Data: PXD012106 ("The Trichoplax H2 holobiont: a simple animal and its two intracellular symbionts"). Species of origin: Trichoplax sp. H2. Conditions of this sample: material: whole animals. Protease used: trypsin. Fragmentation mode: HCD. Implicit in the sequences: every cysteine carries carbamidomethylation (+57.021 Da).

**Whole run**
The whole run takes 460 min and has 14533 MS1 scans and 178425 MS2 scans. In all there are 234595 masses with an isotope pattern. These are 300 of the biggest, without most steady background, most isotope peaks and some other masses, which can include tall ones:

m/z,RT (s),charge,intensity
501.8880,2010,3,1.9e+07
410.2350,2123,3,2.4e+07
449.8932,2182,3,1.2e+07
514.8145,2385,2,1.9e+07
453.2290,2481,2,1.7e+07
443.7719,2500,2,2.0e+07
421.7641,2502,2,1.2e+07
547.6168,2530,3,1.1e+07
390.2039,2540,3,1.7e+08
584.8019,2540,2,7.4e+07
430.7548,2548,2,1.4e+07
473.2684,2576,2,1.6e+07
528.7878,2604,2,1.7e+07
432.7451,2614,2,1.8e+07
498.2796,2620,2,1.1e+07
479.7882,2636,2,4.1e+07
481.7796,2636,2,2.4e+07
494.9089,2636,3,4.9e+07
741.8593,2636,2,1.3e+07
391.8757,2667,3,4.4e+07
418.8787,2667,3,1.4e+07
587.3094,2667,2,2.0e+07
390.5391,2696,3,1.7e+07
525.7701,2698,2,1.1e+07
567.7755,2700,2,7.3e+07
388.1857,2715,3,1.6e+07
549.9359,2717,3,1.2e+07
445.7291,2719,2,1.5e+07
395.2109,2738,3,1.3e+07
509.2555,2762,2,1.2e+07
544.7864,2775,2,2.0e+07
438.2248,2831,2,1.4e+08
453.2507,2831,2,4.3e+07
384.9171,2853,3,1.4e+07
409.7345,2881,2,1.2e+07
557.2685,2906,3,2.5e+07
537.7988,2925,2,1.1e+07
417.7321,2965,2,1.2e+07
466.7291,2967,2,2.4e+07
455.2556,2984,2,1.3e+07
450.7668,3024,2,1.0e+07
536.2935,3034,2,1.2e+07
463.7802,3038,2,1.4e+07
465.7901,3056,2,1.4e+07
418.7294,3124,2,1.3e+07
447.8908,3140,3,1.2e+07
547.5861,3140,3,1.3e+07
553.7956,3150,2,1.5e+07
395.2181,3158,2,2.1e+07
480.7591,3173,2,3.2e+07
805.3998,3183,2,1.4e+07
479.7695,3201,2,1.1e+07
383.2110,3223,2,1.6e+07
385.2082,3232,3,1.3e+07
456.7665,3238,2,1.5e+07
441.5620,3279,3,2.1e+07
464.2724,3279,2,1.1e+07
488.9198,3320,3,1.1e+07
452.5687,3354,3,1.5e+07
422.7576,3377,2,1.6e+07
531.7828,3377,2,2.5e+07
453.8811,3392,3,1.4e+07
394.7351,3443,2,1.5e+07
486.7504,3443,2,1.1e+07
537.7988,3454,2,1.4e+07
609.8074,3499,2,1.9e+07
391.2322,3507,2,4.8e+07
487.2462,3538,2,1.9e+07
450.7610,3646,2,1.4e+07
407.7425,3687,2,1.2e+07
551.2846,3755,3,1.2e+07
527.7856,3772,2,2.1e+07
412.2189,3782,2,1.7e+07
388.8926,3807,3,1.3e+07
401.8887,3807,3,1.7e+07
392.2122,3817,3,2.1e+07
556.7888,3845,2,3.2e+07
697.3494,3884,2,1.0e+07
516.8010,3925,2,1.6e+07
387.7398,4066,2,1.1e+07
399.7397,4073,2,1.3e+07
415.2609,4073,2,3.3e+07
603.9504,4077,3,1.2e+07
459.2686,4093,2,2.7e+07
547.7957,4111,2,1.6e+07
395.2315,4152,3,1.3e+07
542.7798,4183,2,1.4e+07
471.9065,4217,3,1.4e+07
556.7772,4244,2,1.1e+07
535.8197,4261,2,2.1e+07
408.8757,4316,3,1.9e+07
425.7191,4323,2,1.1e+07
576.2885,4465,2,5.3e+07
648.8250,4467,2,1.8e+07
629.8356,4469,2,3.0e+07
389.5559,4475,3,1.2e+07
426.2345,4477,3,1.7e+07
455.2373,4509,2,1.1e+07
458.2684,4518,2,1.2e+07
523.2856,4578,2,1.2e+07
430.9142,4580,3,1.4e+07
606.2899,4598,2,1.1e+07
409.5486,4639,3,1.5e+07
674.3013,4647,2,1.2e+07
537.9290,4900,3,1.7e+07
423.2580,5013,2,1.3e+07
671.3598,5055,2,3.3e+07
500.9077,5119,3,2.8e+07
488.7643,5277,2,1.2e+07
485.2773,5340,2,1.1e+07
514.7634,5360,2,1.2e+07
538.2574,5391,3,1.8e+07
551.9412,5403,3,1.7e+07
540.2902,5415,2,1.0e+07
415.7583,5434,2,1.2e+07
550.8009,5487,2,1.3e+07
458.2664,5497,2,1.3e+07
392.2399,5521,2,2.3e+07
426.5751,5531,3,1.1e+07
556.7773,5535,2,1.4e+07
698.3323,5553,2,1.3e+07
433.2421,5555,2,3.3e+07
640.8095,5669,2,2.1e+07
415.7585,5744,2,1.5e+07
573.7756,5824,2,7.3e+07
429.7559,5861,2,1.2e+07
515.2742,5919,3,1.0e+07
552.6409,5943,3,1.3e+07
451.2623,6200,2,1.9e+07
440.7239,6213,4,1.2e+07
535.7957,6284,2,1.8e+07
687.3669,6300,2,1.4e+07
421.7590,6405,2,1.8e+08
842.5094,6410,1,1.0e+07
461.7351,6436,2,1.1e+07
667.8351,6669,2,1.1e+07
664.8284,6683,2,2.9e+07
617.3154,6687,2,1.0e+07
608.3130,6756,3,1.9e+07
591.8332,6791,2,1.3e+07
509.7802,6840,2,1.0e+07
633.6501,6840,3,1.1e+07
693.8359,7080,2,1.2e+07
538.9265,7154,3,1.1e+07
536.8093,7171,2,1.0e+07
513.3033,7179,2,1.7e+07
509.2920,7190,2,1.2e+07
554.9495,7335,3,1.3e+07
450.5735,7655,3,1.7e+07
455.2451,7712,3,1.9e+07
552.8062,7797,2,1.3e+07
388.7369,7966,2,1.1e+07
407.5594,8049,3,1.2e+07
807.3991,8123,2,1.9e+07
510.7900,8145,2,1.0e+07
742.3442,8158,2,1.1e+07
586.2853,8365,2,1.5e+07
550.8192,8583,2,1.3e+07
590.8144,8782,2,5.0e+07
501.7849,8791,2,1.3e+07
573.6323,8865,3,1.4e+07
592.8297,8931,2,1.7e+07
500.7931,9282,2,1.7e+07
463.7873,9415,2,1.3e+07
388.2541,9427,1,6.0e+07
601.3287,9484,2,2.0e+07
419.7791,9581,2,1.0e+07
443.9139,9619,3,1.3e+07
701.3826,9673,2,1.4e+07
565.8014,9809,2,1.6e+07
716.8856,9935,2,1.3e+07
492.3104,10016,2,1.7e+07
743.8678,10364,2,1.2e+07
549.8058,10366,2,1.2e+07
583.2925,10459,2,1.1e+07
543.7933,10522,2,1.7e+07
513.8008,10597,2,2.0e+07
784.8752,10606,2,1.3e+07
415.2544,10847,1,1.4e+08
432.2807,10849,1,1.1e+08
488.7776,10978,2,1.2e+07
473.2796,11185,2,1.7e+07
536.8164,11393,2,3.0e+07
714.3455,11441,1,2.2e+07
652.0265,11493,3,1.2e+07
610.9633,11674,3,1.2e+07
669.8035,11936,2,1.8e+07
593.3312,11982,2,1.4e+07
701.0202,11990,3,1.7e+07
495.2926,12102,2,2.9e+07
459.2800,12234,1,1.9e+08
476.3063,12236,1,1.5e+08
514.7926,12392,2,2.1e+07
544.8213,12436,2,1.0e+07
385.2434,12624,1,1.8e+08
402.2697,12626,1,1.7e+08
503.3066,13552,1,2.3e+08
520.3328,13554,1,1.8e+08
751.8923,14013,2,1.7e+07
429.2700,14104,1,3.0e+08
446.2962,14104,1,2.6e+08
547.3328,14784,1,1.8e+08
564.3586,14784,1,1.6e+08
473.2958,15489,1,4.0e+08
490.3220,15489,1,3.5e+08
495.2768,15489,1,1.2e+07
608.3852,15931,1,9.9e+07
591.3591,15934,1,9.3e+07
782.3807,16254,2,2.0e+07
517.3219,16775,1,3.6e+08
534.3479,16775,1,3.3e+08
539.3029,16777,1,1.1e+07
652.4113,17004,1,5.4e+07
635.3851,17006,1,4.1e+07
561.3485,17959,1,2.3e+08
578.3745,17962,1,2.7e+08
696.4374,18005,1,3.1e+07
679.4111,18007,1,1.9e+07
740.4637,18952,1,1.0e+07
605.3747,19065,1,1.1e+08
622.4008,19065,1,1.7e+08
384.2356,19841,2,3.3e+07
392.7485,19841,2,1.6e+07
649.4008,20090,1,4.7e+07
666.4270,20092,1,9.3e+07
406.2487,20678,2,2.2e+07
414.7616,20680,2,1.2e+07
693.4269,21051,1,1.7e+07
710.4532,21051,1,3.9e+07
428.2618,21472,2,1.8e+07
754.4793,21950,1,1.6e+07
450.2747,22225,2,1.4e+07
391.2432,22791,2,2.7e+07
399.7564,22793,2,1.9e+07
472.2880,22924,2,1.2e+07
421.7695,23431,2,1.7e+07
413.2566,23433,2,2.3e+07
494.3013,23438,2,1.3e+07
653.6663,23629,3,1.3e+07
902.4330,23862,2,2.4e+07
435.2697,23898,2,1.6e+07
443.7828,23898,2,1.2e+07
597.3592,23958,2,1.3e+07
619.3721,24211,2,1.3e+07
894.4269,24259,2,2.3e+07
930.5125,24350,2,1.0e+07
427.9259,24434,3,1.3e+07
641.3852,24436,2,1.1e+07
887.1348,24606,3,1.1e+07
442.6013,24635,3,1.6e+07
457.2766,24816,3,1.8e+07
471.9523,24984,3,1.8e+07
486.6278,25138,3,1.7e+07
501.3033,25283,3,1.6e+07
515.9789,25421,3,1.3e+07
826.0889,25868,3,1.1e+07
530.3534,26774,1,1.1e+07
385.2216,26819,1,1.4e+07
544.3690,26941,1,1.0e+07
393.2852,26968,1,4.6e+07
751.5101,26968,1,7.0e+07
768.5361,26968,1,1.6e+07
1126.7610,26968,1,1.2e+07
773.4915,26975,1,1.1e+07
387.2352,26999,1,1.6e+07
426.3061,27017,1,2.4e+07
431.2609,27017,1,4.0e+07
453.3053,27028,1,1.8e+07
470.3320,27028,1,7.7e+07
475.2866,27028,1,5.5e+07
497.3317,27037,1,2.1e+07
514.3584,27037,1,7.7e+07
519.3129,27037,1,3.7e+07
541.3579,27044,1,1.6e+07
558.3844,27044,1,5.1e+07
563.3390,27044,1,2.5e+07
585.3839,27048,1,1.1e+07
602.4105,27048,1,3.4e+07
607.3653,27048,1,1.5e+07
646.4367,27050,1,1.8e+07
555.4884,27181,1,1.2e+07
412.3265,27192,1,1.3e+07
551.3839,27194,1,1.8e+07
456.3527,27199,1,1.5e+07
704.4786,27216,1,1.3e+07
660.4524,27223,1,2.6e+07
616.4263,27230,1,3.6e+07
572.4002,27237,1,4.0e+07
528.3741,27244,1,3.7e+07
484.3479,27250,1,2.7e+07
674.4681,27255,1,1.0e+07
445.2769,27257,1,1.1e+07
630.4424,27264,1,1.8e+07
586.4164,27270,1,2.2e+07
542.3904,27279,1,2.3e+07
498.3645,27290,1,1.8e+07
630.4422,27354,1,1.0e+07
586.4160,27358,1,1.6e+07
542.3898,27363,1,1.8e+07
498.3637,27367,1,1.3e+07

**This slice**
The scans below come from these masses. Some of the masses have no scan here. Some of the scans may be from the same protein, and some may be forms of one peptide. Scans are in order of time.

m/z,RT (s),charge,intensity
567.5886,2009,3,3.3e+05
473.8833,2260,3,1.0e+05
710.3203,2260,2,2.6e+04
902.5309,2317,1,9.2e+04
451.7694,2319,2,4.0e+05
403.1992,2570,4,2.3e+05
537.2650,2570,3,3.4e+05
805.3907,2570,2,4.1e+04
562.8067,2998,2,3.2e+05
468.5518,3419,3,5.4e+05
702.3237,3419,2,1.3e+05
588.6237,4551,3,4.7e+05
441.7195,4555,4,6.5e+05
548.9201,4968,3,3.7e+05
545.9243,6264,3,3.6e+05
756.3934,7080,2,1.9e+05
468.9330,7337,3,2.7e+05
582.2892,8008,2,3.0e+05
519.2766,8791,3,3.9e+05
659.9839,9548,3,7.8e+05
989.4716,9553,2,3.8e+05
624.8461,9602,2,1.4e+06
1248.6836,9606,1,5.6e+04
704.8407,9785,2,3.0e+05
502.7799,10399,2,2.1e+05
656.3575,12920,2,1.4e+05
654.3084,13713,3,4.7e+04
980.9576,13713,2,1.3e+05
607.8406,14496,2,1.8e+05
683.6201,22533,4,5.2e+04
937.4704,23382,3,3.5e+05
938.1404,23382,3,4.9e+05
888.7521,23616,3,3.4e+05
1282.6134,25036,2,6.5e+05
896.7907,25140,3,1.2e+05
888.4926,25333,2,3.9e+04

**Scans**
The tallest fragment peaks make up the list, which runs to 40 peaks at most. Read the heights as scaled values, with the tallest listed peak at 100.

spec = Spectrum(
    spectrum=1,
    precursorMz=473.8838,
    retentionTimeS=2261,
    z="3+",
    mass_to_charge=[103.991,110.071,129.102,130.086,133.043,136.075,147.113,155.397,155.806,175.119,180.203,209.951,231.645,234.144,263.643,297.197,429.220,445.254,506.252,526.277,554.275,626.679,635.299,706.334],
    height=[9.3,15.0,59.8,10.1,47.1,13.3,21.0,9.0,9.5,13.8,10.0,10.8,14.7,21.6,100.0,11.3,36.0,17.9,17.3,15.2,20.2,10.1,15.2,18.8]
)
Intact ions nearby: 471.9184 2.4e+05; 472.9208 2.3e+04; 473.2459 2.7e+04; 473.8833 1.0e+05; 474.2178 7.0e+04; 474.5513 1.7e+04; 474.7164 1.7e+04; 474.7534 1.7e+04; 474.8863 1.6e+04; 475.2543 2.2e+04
Suggested sequence: IHM(ox)GVCAENSASK (confidence 99%)
Protein: acetyl-CoA C-acetyltransferase (TRIADDRAFT_60963, B3S9M7, Trichoplax adhaerens)
Explained peaks:
110.071 → imm. H
129.102 → y1-H2O
130.086 → y1-NH3
133.043 → imm. C(cam)
147.113 → y1
234.144 → y2
506.252 → y5
526.277 → a5
554.275 → b5
635.299 → y6
706.334 → y7

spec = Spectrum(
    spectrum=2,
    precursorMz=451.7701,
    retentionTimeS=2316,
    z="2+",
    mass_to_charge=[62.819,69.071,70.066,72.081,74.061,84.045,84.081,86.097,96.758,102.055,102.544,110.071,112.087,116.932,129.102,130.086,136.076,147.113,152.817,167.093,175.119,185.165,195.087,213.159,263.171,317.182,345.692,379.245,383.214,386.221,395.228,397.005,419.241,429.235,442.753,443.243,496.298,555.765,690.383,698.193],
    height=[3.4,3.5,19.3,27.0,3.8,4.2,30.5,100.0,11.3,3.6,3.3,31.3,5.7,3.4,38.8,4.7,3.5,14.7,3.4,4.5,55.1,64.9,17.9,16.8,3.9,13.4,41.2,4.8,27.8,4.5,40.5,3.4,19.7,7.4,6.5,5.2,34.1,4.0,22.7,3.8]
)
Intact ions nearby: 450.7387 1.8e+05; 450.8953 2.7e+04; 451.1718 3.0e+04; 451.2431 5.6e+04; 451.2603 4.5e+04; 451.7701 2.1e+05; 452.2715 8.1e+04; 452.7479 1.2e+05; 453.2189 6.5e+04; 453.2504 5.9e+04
Suggested sequence: IVGHLAHR (confidence 99%)
Protein: acetyl-CoA C-acetyltransferase (TRIADDRAFT_60963, B3S9M7, Trichoplax adhaerens)
Explained peaks:
72.081 → imm. V
86.097 → imm. L/I
110.071 → imm. H
112.087 → imm. R-NH3
167.093 → internal GH-CO
175.119 → y1
185.165 → a2
195.087 → internal GH
213.159 → b2
317.182 → y5²⁺
345.692 → y6²⁺
383.214 → y3
395.228 → y7²⁺
496.298 → y4
690.383 → y6

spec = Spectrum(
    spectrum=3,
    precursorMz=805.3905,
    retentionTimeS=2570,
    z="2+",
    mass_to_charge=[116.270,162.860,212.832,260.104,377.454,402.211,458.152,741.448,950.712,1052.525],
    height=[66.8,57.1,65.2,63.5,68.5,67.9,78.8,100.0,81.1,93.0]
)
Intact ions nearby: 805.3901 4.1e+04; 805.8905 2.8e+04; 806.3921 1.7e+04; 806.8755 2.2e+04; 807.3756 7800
Suggested sequence: AMGVAQHHDSVTGTAK (confidence 60%); alternatively another sequence or form (confidence 40%)
Protein: Alpha-mannosidase (TRIADDRAFT_63890, B3RW05, Trichoplax adhaerens), if the peptide is right
Explained peaks:
260.104 → b3
1052.525 → y10

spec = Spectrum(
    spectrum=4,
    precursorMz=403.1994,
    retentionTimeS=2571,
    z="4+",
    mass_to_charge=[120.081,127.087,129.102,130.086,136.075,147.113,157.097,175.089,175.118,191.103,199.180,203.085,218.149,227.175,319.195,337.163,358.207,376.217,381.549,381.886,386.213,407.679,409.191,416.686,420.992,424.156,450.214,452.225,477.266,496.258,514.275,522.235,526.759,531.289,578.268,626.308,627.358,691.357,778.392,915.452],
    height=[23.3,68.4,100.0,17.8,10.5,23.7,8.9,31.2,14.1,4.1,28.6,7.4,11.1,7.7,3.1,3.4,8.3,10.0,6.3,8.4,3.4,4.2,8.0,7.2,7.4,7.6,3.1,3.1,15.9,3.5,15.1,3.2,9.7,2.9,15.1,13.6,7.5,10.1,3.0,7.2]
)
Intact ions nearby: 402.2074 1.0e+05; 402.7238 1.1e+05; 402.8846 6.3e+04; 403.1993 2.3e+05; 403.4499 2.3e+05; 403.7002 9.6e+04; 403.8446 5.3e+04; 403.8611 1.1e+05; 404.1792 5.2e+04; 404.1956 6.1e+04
Suggested sequence: AMGVAQHHDSVTGTAK (confidence 99%)
Protein: Alpha-mannosidase (TRIADDRAFT_63890, B3RW05, Trichoplax adhaerens)
Explained peaks:
129.102 → y1-H2O
130.086 → y1-NH3
147.113 → y1
175.089 → a2
203.085 → b2
218.149 → y2
319.195 → y3
337.163 → internal AQH
358.207 → y4-H2O
376.217 → y4
477.266 → y5
526.759 → y10²⁺
626.308 → y12²⁺
778.392 → y8
915.452 → y9

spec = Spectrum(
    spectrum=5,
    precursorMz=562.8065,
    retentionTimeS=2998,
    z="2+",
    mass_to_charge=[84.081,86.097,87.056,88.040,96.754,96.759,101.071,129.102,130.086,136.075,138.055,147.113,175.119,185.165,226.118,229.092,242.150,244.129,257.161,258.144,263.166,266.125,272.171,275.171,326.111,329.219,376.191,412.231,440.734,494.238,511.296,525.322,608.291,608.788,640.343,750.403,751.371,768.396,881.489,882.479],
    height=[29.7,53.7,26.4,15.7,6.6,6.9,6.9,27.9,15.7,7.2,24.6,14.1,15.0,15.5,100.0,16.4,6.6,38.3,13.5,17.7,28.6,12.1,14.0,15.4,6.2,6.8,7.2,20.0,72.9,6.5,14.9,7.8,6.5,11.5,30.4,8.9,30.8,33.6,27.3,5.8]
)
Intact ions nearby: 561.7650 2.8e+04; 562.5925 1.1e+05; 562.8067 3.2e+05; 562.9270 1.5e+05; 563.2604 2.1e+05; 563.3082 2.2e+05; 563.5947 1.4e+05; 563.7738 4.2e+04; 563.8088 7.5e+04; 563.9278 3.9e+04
Suggested sequence: GSVIQEVHQK (confidence 99%)
Protein: Alpha-mannosidase (TRIADDRAFT_63890, B3RW05, Trichoplax adhaerens)
Explained peaks:
84.081 → imm. K-NH3
86.097 → imm. L/I
101.071 → imm. Q
129.102 → y1-H2O
130.086 → y1-NH3
147.113 → y1
226.118 → b3-H2O
242.150 → internal IQ
244.129 → b3
257.161 → y2-H2O
258.144 → y2-NH3
266.125 → internal HQ
275.171 → y2
376.191 → y6-NH3²⁺
412.231 → y3
494.238 → internal QEVH
511.296 → y4
640.343 → y5
751.371 → y6-NH3
768.396 → y6
881.489 → y7

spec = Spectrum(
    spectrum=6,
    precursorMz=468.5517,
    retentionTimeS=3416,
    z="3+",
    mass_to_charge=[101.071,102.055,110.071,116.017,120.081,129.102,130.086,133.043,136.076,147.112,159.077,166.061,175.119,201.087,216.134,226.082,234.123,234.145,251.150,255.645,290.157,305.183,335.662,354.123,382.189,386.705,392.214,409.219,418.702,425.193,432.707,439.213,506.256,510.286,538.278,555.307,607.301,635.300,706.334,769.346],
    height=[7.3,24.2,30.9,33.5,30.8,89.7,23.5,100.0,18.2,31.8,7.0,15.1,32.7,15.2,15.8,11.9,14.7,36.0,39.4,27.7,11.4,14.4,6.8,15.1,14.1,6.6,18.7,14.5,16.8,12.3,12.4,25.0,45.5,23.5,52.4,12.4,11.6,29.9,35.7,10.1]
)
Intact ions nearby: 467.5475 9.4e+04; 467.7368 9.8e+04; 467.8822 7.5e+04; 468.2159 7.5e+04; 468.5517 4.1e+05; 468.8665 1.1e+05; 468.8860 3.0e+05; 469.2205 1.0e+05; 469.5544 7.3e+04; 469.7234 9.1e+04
Compared with scan 1, the neutral mass is about 16.00 Da lighter. Recurring here: that scan's y1, y2, y5, y6 and y7. Shifted by that mass: scan 1's b5 to 538.278.
Suggested sequence: IHMGVCAENSASK (confidence 99%)
Protein: acetyl-CoA C-acetyltransferase (TRIADDRAFT_60963, B3S9M7, Trichoplax adhaerens)
Explained peaks:
102.055 → imm. E
110.071 → imm. H
129.102 → y1-H2O
130.086 → y1-NH3
133.043 → imm. C(cam)
147.112 → y1
159.077 → internal SA
201.087 → internal AE
216.134 → y2-H2O
234.145 → y2
251.150 → b2
305.183 → y3
382.189 → b3
392.214 → y4
425.193 → internal HMGV
439.213 → b4
506.256 → y5
510.286 → a5
538.278 → b5
635.300 → y6
706.334 → y7
769.346 → b7

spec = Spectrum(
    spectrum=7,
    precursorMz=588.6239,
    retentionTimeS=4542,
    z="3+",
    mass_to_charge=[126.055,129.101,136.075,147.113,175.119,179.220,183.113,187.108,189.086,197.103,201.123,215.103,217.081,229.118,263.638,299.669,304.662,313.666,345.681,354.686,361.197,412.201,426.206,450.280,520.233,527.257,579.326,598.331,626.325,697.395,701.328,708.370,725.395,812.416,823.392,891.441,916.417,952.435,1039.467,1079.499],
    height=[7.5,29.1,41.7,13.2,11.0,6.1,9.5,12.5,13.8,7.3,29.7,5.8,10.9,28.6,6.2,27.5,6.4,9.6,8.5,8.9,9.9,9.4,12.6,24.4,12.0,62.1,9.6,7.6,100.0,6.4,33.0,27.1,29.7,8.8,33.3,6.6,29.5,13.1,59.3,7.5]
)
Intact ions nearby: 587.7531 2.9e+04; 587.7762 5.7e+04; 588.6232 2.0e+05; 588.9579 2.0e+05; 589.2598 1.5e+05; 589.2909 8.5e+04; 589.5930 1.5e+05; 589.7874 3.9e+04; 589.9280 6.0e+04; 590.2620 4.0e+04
Suggested sequence: GRPDTVVSEDEEFRK (confidence 99%)
Protein: acetyl-CoA C-acetyltransferase (TRIADDRAFT_60963, B3S9M7, Trichoplax adhaerens)
Explained peaks:
129.101 → y1-H2O
147.113 → y1
183.113 → internal TV-H2O
187.108 → internal VS
189.086 → internal DT-CO
197.103 → b2-NH3
201.123 → internal TV
217.081 → internal DT
304.662 → b6-H2O²⁺
313.666 → b6²⁺
345.681 → y5-H2O²⁺
354.686 → y5²⁺
412.201 → y6²⁺
426.206 → b4
450.280 → y3
520.233 → y8²⁺
527.257 → b5
579.326 → y4
598.331 → a6
626.325 → b6
697.395 → a7
708.370 → y5
725.395 → b7
812.416 → b8
823.392 → y6
952.435 → y7
1039.467 → y8

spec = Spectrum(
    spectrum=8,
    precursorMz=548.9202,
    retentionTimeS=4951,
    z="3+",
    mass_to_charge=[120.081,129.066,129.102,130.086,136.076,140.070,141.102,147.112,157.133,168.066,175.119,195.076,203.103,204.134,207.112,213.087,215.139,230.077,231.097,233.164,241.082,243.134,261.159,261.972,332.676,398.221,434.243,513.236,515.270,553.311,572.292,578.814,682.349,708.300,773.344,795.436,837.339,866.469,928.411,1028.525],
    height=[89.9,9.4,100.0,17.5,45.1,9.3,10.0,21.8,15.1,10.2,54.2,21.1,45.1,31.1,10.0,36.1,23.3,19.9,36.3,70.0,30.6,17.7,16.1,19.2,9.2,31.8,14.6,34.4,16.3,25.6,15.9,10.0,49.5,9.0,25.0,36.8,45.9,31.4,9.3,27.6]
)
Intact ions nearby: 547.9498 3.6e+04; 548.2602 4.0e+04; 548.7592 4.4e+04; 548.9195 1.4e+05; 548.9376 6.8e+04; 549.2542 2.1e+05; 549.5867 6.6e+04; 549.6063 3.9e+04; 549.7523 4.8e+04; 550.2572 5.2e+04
Suggested sequence: EEQDNYAIESYKR (confidence 99%)
Protein: acetyl-CoA C-acetyltransferase (TRIADDRAFT_60963, B3S9M7, Trichoplax adhaerens)
Explained peaks:
136.076 → imm. Y
175.119 → y1
231.097 → a2
241.082 → b2-H2O
332.676 → y5-H2O²⁺
398.221 → y6²⁺
515.270 → y8²⁺
553.311 → y4
572.292 → y9²⁺
682.349 → y5
795.436 → y6
866.469 → y7

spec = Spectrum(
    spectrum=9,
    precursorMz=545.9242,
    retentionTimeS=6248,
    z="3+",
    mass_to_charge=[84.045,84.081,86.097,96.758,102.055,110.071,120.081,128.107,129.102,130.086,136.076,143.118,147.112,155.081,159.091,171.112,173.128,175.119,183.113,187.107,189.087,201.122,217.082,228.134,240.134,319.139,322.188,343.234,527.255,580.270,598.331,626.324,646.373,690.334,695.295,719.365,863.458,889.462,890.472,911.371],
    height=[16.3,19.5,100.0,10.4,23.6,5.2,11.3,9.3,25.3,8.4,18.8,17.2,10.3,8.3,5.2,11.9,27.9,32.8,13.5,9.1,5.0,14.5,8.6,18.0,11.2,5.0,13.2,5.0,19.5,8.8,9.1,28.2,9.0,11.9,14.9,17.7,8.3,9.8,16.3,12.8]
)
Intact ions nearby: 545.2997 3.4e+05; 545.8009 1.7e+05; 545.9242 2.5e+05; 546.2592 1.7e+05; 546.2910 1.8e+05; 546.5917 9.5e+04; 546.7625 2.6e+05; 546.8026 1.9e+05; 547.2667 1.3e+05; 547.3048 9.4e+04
Relative to scan 7, this peptide measures about 128.10 Da lighter. Shared peaks include scan 7's b5 and b6. Shifted by that mass: that scan's y3 to 322.188 (y2 here), y5 to 580.270 (y4 here), y6 to 695.295 (y5 here), y8 to 911.371 (y7 here).
Suggested sequence: GRPDTVVSEDEEFR (confidence 99%)
Protein: acetyl-CoA C-acetyltransferase (TRIADDRAFT_60963, B3S9M7, Trichoplax adhaerens)
Explained peaks:
84.045 → imm. E-H2O
102.055 → imm. E
120.081 → imm. F
175.119 → y1
322.188 → y2
527.255 → b5
580.270 → y4
598.331 → a6
626.324 → b6
695.295 → y5
911.371 → y7

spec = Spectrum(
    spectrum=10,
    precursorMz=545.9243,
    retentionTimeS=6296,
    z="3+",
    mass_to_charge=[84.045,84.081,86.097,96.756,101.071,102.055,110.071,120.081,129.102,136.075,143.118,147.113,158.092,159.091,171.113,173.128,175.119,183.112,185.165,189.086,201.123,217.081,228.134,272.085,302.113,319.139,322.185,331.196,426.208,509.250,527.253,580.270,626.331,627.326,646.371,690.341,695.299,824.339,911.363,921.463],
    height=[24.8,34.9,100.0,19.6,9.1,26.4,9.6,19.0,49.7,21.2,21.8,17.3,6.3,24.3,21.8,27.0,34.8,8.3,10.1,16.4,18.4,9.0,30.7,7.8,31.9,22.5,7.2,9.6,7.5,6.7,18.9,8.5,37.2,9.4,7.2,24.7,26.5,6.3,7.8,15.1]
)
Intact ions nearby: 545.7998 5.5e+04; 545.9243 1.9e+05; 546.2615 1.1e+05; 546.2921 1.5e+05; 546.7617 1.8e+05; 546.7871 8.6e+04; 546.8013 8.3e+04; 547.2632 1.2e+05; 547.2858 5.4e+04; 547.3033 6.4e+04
The same precursor as scan 9. The peaks in common include that scan's b5, b6, y1, y2, y4, y5 and y7.
Suggested sequence: GRPDTVVSEDEEFR (confidence 99%)
Protein: acetyl-CoA C-acetyltransferase (TRIADDRAFT_60963, B3S9M7, Trichoplax adhaerens)
Explained peaks:
84.045 → imm. E-H2O
102.055 → imm. E
120.081 → imm. F
158.092 → y1-NH3
175.119 → y1
322.185 → y2
426.208 → b4
509.250 → b5-H2O
527.253 → b5
580.270 → y4
626.331 → b6
695.299 → y5
824.339 → y6
911.363 → y7

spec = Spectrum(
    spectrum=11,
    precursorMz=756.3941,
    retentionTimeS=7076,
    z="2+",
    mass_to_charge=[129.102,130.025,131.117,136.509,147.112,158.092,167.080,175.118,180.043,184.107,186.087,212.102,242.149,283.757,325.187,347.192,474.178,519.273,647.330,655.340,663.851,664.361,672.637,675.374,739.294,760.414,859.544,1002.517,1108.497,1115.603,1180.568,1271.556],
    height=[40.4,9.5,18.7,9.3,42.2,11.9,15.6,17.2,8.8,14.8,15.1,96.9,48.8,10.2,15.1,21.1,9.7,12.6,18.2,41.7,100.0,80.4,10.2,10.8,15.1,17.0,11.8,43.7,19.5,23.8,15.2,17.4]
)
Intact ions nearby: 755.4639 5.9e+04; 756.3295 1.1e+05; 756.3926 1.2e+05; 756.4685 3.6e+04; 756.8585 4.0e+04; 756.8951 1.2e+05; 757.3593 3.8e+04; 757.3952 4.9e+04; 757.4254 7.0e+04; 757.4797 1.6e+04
Suggested sequence: ANPNLNQIQTAAEK (confidence 99%)
Protein: LisH domain-containing protein ARMC9 (TRIADDRAFT_57604, B3RZX0, Trichoplax adhaerens)
Explained peaks:
129.102 → y1-H2O
147.112 → y1
158.092 → a2
184.107 → internal NP-CO
186.087 → b2
212.102 → internal NP
242.149 → internal QI
325.187 → internal PNL
347.192 → y3
519.273 → y5
647.330 → y6
655.340 → y12-NH3²⁺
663.851 → y12²⁺
760.414 → y7
1002.517 → y9
1115.603 → y10

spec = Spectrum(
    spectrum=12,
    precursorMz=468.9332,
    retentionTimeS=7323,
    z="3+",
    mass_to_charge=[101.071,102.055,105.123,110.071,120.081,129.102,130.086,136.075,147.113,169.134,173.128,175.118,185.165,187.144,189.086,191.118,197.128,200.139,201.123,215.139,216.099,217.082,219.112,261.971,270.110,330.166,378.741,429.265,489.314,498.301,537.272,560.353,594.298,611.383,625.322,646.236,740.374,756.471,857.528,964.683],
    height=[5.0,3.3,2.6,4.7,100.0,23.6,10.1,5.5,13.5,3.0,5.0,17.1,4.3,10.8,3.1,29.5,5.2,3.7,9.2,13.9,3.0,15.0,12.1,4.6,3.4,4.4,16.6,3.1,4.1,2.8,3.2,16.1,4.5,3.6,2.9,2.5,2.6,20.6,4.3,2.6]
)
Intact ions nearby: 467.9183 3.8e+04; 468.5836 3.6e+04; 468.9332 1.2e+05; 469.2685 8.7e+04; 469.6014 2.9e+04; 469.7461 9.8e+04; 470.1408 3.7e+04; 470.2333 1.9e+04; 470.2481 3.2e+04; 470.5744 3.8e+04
Suggested sequence: FASEITPVAVSKR (confidence 99%)
Protein: acetyl-CoA C-acetyltransferase (TRIADDRAFT_60963, B3S9M7, Trichoplax adhaerens)
Explained peaks:
102.055 → imm. E
120.081 → imm. F
169.134 → internal PV-CO
175.118 → y1
187.144 → internal IT-CO
189.086 → internal SE-CO
191.118 → a2
197.128 → internal PV
215.139 → internal IT
217.082 → internal SE
219.112 → b2
330.166 → internal SEI
378.741 → y7²⁺
429.265 → y8²⁺
489.314 → y4
560.353 → y5
756.471 → y7
857.528 → y8

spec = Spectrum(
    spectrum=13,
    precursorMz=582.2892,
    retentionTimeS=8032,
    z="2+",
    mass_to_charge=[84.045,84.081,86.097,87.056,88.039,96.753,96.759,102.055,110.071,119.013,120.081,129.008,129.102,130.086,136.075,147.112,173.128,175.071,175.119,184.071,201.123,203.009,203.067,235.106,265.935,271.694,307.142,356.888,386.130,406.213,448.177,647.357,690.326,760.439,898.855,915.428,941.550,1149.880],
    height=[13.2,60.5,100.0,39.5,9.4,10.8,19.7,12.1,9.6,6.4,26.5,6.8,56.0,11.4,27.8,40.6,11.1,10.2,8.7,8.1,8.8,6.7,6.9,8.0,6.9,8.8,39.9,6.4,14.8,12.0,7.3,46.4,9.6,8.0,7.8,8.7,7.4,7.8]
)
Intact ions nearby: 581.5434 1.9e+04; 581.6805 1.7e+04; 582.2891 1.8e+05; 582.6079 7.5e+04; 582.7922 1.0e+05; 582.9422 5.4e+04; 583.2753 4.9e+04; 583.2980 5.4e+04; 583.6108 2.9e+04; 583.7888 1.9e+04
Suggested sequence: DSNSILQVCK (confidence 99%)
Protein: Alpha-mannosidase (TRIADDRAFT_63890, B3RW05, Trichoplax adhaerens)
Explained peaks:
84.045 → imm. Q-NH3
84.081 → imm. K-NH3
86.097 → imm. L/I
87.056 → imm. N
88.039 → a1
129.102 → y1-H2O
130.086 → y1-NH3
147.112 → y1
173.128 → internal SI-CO
175.071 → a2
201.123 → internal SI
203.067 → b2
307.142 → y2
386.130 → b4-H2O
406.213 → y3
647.357 → y5
760.439 → y6

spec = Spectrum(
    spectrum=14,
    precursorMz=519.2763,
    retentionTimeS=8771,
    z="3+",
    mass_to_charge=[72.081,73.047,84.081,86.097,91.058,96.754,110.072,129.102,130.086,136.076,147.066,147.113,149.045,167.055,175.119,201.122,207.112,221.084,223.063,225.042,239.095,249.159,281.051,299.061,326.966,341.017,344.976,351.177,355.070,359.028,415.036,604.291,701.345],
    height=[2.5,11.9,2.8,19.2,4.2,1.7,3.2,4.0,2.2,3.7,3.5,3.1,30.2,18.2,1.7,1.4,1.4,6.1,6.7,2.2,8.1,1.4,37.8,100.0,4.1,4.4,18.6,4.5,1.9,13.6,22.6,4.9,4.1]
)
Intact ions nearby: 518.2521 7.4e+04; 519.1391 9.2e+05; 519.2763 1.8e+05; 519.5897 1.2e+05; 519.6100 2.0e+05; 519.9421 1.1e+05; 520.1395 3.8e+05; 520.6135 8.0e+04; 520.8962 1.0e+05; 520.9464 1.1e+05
Suggested sequence: GVHYLTLAPPSDSAK (confidence 60%); alternatively another sequence or form (confidence 40%)
Protein: Alpha-mannosidase (TRIADDRAFT_63890, B3RW05, Trichoplax adhaerens), if the peptide is right
Explained peaks:
72.081 → imm. V
84.081 → imm. K-NH3
86.097 → imm. L/I
110.072 → imm. H
129.102 → a2
130.086 → y1-NH3
136.076 → imm. Y
147.113 → y1
201.122 → y2-NH3
351.177 → y7²⁺
604.291 → y6
701.345 → y7

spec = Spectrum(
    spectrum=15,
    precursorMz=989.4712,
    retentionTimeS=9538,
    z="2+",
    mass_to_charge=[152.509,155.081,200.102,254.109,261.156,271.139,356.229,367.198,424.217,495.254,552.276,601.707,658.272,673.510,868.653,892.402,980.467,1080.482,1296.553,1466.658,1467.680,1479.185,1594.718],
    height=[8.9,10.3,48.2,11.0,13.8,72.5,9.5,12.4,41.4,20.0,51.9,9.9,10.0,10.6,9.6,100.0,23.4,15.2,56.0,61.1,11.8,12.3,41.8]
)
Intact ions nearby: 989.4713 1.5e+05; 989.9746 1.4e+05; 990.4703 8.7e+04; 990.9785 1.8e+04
Suggested sequence: QAALGAGLSESTPCCTINK (confidence 90%)
Protein: acetyl-CoA C-acetyltransferase (TRIADDRAFT_60963, B3S9M7, Trichoplax adhaerens)
Explained peaks:
200.102 → b2
261.156 → y2
271.139 → b3
356.229 → y3-H2O
367.198 → b4-NH3
424.217 → b5-NH3
495.254 → b6-NH3
552.276 → b7-NH3
892.402 → y7
980.467 → p-H2O²⁺
1080.482 → y9
1296.553 → y11
1466.658 → y13
1594.718 → y15

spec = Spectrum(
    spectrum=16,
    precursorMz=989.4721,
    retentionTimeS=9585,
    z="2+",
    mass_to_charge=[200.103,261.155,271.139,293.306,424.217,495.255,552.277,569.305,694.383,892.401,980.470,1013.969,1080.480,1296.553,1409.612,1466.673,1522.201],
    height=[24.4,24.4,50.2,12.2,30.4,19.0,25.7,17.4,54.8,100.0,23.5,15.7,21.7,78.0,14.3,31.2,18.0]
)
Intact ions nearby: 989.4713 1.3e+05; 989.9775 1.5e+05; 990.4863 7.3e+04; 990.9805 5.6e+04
Same precursor as scan 15. Recurring here: that scan's b2, b3, y2, y7, y9, y11 and y13.
Suggested sequence: QAALGAGLSESTPCCTINK (confidence 90%)
Protein: acetyl-CoA C-acetyltransferase (TRIADDRAFT_60963, B3S9M7, Trichoplax adhaerens)
Explained peaks:
200.103 → b2
261.155 → y2
271.139 → b3
424.217 → b5-NH3
495.255 → b6-NH3
552.277 → b7-NH3
569.305 → b7
892.401 → y7
980.470 → p-H2O²⁺
1080.480 → y9
1296.553 → y11
1466.673 → y13

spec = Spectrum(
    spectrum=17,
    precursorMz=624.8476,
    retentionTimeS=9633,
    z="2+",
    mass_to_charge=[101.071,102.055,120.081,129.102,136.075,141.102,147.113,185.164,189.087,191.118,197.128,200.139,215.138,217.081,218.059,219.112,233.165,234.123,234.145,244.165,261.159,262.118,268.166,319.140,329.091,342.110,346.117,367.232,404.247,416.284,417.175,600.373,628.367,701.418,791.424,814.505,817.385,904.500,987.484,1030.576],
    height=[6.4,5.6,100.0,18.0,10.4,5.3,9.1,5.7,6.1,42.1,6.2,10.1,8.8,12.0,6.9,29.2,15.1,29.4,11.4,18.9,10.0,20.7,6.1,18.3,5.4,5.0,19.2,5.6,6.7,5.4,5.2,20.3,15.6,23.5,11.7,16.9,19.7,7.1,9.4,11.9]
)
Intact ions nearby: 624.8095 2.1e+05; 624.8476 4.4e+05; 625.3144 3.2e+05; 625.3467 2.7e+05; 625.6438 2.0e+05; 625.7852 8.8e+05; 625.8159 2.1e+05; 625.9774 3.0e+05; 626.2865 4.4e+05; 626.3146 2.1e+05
Against scan 12, the neutral mass is about 156.10 Da lighter. Recurring here: scan 12's b2. Shifted by that mass: that scan's y5 to 404.247 (y4 here), y7 to 600.373 (y6 here), y8 to 701.418 (y7 here).
Suggested sequence: FASEITPVAVSK (confidence 99%)
Protein: acetyl-CoA C-acetyltransferase (TRIADDRAFT_60963, B3S9M7, Trichoplax adhaerens)
Explained peaks:
102.055 → imm. E
120.081 → imm. F
129.102 → y1-H2O
147.113 → y1
189.087 → internal SE-CO
191.118 → a2
197.128 → internal PV
215.138 → internal IT
217.081 → internal SE
219.112 → b2
234.145 → y2
268.166 → internal PVA
367.232 → internal PVAV
404.247 → y4
417.175 → b4-H2O
600.373 → y6
701.418 → y7
814.505 → y8
1030.576 → y10
Probably mixed in: CGQLYPDGLVK, 2+, precursor 625.31. Ions: b2 218.059, b3 346.117, y4 416.284, y6 628.367, y7 791.424

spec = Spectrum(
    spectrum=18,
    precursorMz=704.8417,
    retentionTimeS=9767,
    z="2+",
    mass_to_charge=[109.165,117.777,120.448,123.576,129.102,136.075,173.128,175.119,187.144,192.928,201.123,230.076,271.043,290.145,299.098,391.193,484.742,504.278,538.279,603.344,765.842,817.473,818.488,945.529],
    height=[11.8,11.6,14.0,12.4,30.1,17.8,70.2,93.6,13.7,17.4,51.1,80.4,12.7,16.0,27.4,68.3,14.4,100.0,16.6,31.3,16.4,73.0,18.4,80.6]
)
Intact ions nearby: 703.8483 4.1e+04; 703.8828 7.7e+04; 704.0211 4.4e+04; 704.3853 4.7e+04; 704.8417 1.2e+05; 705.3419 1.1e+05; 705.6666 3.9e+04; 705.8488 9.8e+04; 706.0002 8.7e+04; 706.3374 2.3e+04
Suggested sequence: DNSM(ox)QLTVLTDR (confidence 99%)
Protein: Alpha-mannosidase (TRIADDRAFT_63890, B3RW05, Trichoplax adhaerens)
Explained peaks:
173.128 → internal TV-CO
175.119 → y1
201.123 → internal TV
230.076 → b2
290.145 → y2
299.098 → b3-H2O
391.193 → y3
504.278 → y4
538.279 → y9-NH3²⁺
603.344 → y5
817.473 → y7
945.529 → y8

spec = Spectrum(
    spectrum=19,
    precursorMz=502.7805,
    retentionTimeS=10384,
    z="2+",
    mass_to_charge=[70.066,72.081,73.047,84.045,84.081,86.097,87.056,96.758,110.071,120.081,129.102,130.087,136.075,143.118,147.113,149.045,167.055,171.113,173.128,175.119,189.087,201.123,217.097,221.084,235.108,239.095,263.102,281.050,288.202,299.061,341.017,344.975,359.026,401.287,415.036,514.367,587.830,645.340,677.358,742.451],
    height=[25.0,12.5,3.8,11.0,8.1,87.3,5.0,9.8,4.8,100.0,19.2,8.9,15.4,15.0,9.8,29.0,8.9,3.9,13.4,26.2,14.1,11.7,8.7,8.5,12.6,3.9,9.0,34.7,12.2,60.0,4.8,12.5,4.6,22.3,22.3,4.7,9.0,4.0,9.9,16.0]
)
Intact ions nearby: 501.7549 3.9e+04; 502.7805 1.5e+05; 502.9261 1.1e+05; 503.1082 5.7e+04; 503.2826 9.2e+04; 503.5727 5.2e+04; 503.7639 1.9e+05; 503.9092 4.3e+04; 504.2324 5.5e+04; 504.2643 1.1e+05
Suggested sequence: FDNNILLR (confidence 99%)
Protein: Alpha-mannosidase (TRIADDRAFT_63890, B3RW05, Trichoplax adhaerens)
Explained peaks:
86.097 → imm. L/I
87.056 → imm. N
120.081 → imm. F
175.119 → y1
235.108 → a2
263.102 → b2
288.202 → y2
401.287 → y3
514.367 → y4
742.451 → y6

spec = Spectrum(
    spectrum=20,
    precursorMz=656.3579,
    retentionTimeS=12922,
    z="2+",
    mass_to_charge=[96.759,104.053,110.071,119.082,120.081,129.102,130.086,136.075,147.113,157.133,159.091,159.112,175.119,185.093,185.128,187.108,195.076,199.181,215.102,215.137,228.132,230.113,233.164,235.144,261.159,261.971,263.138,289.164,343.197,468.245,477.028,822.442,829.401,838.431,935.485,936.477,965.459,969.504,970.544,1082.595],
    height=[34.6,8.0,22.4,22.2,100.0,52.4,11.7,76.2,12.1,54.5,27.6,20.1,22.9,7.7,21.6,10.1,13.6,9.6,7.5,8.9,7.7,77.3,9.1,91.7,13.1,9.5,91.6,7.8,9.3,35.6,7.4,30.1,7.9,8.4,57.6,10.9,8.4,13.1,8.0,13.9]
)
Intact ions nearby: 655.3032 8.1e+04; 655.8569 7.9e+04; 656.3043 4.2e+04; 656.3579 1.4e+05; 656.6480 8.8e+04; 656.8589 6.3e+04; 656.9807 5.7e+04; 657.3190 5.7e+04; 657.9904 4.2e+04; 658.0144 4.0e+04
Suggested sequence: TQLFTGVLYNR (confidence 99%)
Protein: Alpha-mannosidase (TRIADDRAFT_63890, B3RW05, Trichoplax adhaerens)
Explained peaks:
120.081 → imm. F
136.075 → imm. Y
175.119 → y1
230.113 → b2
289.164 → y2
343.197 → b3
822.442 → y7
969.504 → y8
1082.595 → y9

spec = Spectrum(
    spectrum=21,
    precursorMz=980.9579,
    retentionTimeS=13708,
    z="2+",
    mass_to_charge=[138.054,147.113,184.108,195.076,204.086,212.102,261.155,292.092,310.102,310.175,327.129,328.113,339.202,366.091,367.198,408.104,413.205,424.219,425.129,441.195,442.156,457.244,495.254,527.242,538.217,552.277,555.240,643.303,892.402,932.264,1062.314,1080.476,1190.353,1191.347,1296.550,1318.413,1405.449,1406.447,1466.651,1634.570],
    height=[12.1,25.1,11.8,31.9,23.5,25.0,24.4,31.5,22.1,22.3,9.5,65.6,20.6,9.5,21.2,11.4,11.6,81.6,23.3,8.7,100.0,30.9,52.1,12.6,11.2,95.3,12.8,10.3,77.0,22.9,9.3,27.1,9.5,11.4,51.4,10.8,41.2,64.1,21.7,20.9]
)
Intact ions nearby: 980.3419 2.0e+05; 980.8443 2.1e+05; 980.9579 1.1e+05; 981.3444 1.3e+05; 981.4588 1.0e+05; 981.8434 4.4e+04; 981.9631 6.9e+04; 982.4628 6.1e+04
Compared with scan 15, the neutral mass is about 17.03 Da lighter. The peaks in common include that scan's y2, y7, y9, y11 and y13.
Suggested sequence: (pyro)-QAALGAGLSESTPCCTINK (confidence 99%)
Protein: acetyl-CoA C-acetyltransferase (TRIADDRAFT_60963, B3S9M7, Trichoplax adhaerens)
Explained peaks:
147.113 → y1
261.155 → y2
339.202 → a4
367.198 → b4
424.219 → b5
495.254 → b6
552.277 → b7
892.402 → y7
1080.476 → y9
1296.550 → y11
1466.651 → y13

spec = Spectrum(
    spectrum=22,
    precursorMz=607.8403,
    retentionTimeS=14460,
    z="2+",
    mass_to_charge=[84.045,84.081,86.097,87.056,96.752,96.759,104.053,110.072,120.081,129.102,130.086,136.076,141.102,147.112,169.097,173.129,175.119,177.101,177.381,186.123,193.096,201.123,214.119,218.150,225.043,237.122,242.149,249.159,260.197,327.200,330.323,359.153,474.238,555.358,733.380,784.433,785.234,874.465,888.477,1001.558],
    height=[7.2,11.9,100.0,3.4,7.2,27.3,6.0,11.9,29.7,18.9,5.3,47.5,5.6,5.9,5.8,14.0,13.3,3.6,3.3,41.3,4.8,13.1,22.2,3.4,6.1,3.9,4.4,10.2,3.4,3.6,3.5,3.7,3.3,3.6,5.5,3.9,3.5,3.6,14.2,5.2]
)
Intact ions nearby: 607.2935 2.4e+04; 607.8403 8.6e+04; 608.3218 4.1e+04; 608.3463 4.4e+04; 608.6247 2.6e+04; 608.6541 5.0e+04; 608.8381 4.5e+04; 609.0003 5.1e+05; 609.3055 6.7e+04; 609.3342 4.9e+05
Suggested sequence: NVISDAIGNLAK (confidence 90%)
Protein: Alpha-mannosidase (TRIADDRAFT_63890, B3RW05, Trichoplax adhaerens)
Explained peaks:
84.081 → imm. K-NH3
86.097 → imm. L/I
87.056 → a1
129.102 → y1-H2O
130.086 → y1-NH3
147.112 → y1
186.123 → a2
201.123 → y2-NH3
214.119 → b2
218.150 → y2
242.149 → internal AIG
327.200 → b3
888.477 → y9
1001.558 → y10

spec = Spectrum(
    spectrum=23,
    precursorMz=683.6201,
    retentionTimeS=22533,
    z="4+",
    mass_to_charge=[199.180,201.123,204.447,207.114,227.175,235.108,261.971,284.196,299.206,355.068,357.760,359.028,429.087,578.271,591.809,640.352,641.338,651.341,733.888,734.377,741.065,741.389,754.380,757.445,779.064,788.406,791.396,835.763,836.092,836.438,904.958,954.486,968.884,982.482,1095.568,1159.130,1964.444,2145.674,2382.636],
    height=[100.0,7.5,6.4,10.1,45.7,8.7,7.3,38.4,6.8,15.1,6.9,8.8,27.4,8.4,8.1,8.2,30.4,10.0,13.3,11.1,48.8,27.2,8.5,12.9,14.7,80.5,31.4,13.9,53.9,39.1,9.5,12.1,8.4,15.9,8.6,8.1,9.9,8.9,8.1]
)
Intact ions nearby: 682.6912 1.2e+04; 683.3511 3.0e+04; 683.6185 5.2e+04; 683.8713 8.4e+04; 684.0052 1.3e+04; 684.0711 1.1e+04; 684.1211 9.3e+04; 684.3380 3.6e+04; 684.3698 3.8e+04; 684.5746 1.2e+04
Suggested sequence: LLGLDPSKVNIDGGAVSLGHPIGMSGAR (confidence 90%)
Protein: acetyl-CoA C-acetyltransferase (TRIADDRAFT_60963, B3S9M7, Trichoplax adhaerens)
Explained peaks:
199.180 → a2
201.123 → internal SL
227.175 → b2
284.196 → b3
578.271 → y6
591.809 → y12²⁺
641.338 → y13²⁺
733.888 → y16²⁺
779.064 → y24³⁺
788.406 → y8
791.396 → y17²⁺
835.763 → y26³⁺
904.958 → y19²⁺
954.486 → y20²⁺
982.482 → y10
1095.568 → y11

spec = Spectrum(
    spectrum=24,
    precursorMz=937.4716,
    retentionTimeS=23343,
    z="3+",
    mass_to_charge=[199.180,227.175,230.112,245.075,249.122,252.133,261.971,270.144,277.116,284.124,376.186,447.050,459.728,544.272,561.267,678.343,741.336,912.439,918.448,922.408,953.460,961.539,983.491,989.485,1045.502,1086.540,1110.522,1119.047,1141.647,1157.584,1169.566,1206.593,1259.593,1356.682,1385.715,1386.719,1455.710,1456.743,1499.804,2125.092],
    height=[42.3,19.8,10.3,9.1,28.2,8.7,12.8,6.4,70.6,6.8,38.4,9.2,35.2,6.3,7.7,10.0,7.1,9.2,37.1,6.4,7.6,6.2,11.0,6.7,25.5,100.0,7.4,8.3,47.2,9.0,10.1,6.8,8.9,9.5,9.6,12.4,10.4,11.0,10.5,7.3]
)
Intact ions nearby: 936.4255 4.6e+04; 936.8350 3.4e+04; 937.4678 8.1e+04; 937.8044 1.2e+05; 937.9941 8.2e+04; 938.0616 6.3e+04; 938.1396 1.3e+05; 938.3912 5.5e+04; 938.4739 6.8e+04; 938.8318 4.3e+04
Suggested sequence: ILGYADAAHAPIDFPTAPAPAMELAMR (confidence 90%)
Protein: acetyl-CoA C-acetyltransferase (TRIADDRAFT_60963, B3S9M7, Trichoplax adhaerens)
Explained peaks:
199.180 → a2
227.175 → b2
252.133 → internal PTA-H2O
270.144 → internal PTA
376.186 → internal IDF
459.728 → y8²⁺
678.343 → y13²⁺
918.448 → y8
983.491 → b10
989.485 → y9
1045.502 → y20-NH3²⁺
1086.540 → y10
1157.584 → y11
1455.710 → b14

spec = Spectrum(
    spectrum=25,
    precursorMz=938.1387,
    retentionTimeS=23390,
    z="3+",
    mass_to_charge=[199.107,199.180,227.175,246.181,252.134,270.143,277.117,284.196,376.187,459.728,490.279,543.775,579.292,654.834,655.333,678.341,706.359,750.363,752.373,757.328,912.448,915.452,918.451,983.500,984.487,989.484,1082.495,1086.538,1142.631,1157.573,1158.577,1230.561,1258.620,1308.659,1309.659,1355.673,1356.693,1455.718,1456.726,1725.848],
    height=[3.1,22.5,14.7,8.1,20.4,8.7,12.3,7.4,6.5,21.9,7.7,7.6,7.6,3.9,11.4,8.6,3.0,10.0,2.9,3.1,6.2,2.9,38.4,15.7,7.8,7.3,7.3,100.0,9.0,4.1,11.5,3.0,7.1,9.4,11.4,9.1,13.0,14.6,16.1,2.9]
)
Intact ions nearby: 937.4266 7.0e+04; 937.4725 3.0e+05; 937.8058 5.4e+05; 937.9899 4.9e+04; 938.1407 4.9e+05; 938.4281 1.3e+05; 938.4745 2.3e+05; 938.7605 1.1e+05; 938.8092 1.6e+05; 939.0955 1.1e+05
Suggested sequence: ILGYADAAHAPIDFPTAPAPAMELAMR picked at isotope +2 (confidence 99%)
Protein: acetyl-CoA C-acetyltransferase (TRIADDRAFT_60963, B3S9M7, Trichoplax adhaerens)
Explained peaks:
199.107 → internal PT
199.180 → a2
227.175 → b2
252.134 → internal PTA-H2O
270.143 → internal PTA
284.196 → b3
376.187 → internal IDF
459.728 → y8²⁺
490.279 → y4
543.775 → y10²⁺
579.292 → y11²⁺
654.834 → b13²⁺
655.333 → b13²⁺ 13C
678.341 → y13²⁺
750.363 → y6
912.448 → b9
918.451 → y8
983.500 → b10
989.484 → y9
1086.538 → y10
1157.573 → y11
1158.577 → y11 13C
1258.620 → y12
1308.659 → b13
1309.659 → b13 13C
1355.673 → y13
1455.718 → b14
1456.726 → b14 13C

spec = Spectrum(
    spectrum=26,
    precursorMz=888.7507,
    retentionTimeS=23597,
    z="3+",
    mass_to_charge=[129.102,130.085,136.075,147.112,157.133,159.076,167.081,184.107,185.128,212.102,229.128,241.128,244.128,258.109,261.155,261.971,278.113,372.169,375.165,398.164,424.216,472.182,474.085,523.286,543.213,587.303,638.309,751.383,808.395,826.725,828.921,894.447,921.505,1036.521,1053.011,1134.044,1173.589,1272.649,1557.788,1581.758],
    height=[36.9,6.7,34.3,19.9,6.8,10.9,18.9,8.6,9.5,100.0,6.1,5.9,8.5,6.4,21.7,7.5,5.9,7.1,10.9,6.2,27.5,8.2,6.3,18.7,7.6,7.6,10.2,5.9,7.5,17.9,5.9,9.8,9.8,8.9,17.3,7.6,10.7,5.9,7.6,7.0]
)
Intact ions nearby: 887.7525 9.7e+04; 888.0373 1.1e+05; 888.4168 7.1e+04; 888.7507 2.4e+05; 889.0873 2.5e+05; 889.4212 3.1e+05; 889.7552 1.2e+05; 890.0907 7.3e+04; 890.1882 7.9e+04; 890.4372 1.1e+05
Suggested sequence: DAPNYGGAMMVDAVVHDGLIDVYNK (confidence 99%)
Protein: acetyl-CoA C-acetyltransferase (TRIADDRAFT_60963, B3S9M7, Trichoplax adhaerens)
Explained peaks:
129.102 → y1-H2O
130.085 → y1-NH3
136.075 → imm. Y
147.112 → y1
159.076 → a2
184.107 → internal PN-CO
212.102 → internal PN
244.128 → y2-NH3
261.155 → y2
278.113 → internal NY
375.165 → internal PNY
398.164 → b4
424.216 → y3
523.286 → y4
543.213 → b5-H2O
587.303 → y10²⁺
638.309 → y5
751.383 → y6
826.725 → y23³⁺
828.921 → y15²⁺
894.447 → y16²⁺
921.505 → y8
1036.521 → y9
1134.044 → y21²⁺
1173.589 → y10
1272.649 → y11
1557.788 → y14

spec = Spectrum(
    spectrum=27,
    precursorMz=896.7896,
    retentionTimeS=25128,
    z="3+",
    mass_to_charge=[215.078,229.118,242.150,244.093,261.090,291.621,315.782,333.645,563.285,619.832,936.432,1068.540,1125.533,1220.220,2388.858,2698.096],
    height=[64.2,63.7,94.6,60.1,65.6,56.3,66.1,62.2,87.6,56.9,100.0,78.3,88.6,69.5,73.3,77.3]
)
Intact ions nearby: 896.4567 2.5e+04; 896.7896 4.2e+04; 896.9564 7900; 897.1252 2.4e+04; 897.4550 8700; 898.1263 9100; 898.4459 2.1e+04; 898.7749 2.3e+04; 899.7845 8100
Suggested sequence: IQADYHNLIGITAELVDVMEDSIK picked at isotope +1 (confidence 60%); alternatively another sequence or form (confidence 40%)
Protein: LisH domain-containing protein ARMC9 (TRIADDRAFT_57604, B3RZX0, Trichoplax adhaerens), if the peptide is right
Explained peaks:
242.150 → b2
563.285 → b10²⁺
619.832 → b11²⁺
936.432 → y8
1068.540 → b9

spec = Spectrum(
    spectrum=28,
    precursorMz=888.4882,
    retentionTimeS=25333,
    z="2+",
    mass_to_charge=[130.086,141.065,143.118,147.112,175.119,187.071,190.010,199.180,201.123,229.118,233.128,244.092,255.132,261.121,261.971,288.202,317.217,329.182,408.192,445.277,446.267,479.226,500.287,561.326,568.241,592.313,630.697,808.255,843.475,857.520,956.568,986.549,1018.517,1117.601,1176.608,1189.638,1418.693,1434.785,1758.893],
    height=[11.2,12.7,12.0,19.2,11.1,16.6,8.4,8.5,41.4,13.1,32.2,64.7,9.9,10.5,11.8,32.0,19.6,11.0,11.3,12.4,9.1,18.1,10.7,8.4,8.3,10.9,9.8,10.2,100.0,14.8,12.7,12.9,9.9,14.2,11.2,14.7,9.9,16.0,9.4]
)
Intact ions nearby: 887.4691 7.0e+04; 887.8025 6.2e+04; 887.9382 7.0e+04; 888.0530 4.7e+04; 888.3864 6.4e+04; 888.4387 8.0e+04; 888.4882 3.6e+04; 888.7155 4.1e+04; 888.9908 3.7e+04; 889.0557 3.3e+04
Suggested sequence: DLLPYFALPFVPDLR (confidence 99%)
Protein: LisH domain-containing protein ARMC9 (TRIADDRAFT_57604, B3RZX0, Trichoplax adhaerens)
Explained peaks:
175.119 → y1
201.123 → a2
229.118 → b2
288.202 → y2
408.192 → internal PYF
500.287 → y4
592.313 → internal PYFAL
843.475 → y7
956.568 → y8
1434.785 → y12

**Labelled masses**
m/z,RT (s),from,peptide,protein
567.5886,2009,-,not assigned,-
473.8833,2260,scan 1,IHM(ox)GVCAENSASK,acetyl-CoA C-acetyltransferase (B3S9M7)
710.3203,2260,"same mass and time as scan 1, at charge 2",IHM(ox)GVCAENSASK,acetyl-CoA C-acetyltransferase (B3S9M7)
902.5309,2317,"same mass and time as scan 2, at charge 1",IVGHLAHR,acetyl-CoA C-acetyltransferase (B3S9M7)
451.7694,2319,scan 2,IVGHLAHR,acetyl-CoA C-acetyltransferase (B3S9M7)
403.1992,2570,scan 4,AMGVAQHHDSVTGTAK,Alpha-mannosidase (B3RW05)
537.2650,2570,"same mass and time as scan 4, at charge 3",AMGVAQHHDSVTGTAK,Alpha-mannosidase (B3RW05)
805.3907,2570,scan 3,AMGVAQHHDSVTGTAK (uncertain),"Alpha-mannosidase (B3RW05), if the peptide is right"
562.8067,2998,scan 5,GSVIQEVHQK,Alpha-mannosidase (B3RW05)
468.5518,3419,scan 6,IHMGVCAENSASK,acetyl-CoA C-acetyltransferase (B3S9M7)
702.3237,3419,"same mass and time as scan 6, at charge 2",IHMGVCAENSASK,acetyl-CoA C-acetyltransferase (B3S9M7)
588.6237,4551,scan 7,GRPDTVVSEDEEFRK,acetyl-CoA C-acetyltransferase (B3S9M7)
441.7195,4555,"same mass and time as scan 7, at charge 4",GRPDTVVSEDEEFRK,acetyl-CoA C-acetyltransferase (B3S9M7)
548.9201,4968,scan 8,EEQDNYAIESYKR,acetyl-CoA C-acetyltransferase (B3S9M7)
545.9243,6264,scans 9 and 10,GRPDTVVSEDEEFR,acetyl-CoA C-acetyltransferase (B3S9M7)
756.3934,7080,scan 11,ANPNLNQIQTAAEK,LisH domain-containing protein ARMC9 (B3RZX0)
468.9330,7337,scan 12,FASEITPVAVSKR,acetyl-CoA C-acetyltransferase (B3S9M7)
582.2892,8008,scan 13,DSNSILQVCK,Alpha-mannosidase (B3RW05)
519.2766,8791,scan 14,GVHYLTLAPPSDSAK (uncertain),"Alpha-mannosidase (B3RW05), if the peptide is right"
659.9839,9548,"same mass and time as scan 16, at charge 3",QAALGAGLSESTPCCTINK,acetyl-CoA C-acetyltransferase (B3S9M7)
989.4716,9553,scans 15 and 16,QAALGAGLSESTPCCTINK,acetyl-CoA C-acetyltransferase (B3S9M7)
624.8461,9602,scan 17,FASEITPVAVSK,acetyl-CoA C-acetyltransferase (B3S9M7)
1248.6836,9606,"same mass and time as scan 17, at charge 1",FASEITPVAVSK,acetyl-CoA C-acetyltransferase (B3S9M7)
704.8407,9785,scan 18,DNSM(ox)QLTVLTDR,Alpha-mannosidase (B3RW05)
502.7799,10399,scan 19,FDNNILLR,Alpha-mannosidase (B3RW05)
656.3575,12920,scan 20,TQLFTGVLYNR,Alpha-mannosidase (B3RW05)
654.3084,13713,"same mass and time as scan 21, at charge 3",(pyro)-QAALGAGLSESTPCCTINK,acetyl-CoA C-acetyltransferase (B3S9M7)
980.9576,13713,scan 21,(pyro)-QAALGAGLSESTPCCTINK,acetyl-CoA C-acetyltransferase (B3S9M7)
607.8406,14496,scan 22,NVISDAIGNLAK,Alpha-mannosidase (B3RW05)
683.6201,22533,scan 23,LLGLDPSKVNIDGGAVSLGHPIGMSGAR,acetyl-CoA C-acetyltransferase (B3S9M7)
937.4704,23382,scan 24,ILGYADAAHAPIDFPTAPAPAMELAMR,acetyl-CoA C-acetyltransferase (B3S9M7)
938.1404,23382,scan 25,ILGYADAAHAPIDFPTAPAPAMELAMR picked at isotope +2,acetyl-CoA C-acetyltransferase (B3S9M7)
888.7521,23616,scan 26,DAPNYGGAMMVDAVVHDGLIDVYNK,acetyl-CoA C-acetyltransferase (B3S9M7)
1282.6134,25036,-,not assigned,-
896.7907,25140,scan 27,IQADYHNLIGITAELVDVMEDSIK picked at isotope +1 (uncertain),"LisH domain-containing protein ARMC9 (B3RZX0), if the peptide is right"
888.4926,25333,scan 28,DLLPYFALPFVPDLR,LisH domain-containing protein ARMC9 (B3RZX0)

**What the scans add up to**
- Scans 1, 2, 6, 7, 8, 9, 10, 12, 15, 16, 17, 21, 23, 24, 25 and 26: 11 peptides of acetyl-CoA C-acetyltransferase (TRIADDRAFT_60963, B3S9M7, Trichoplax adhaerens). These scans cover residues 94-112, 154-191, 197-209, 219-246, 300-326 and 354-389 of its 415 residues.
- Scans 4, 5, 13, 18, 19, 20 and 22: 7 peptides of Alpha-mannosidase (TRIADDRAFT_63890, B3RW05, Trichoplax adhaerens). These scans cover residues 226-236, 377-386, 406-421, 441-452, 667-676, 770-781 and 895-902 of its 994 residues. Scans 3 and 14 may belong here too.
- Scans 11 and 28: 2 peptides of LisH domain-containing protein ARMC9 (TRIADDRAFT_57604, B3RZX0, Trichoplax adhaerens). These scans cover residues 47-60 and 146-160 of its 541 residues. Scan 27 may belong here too.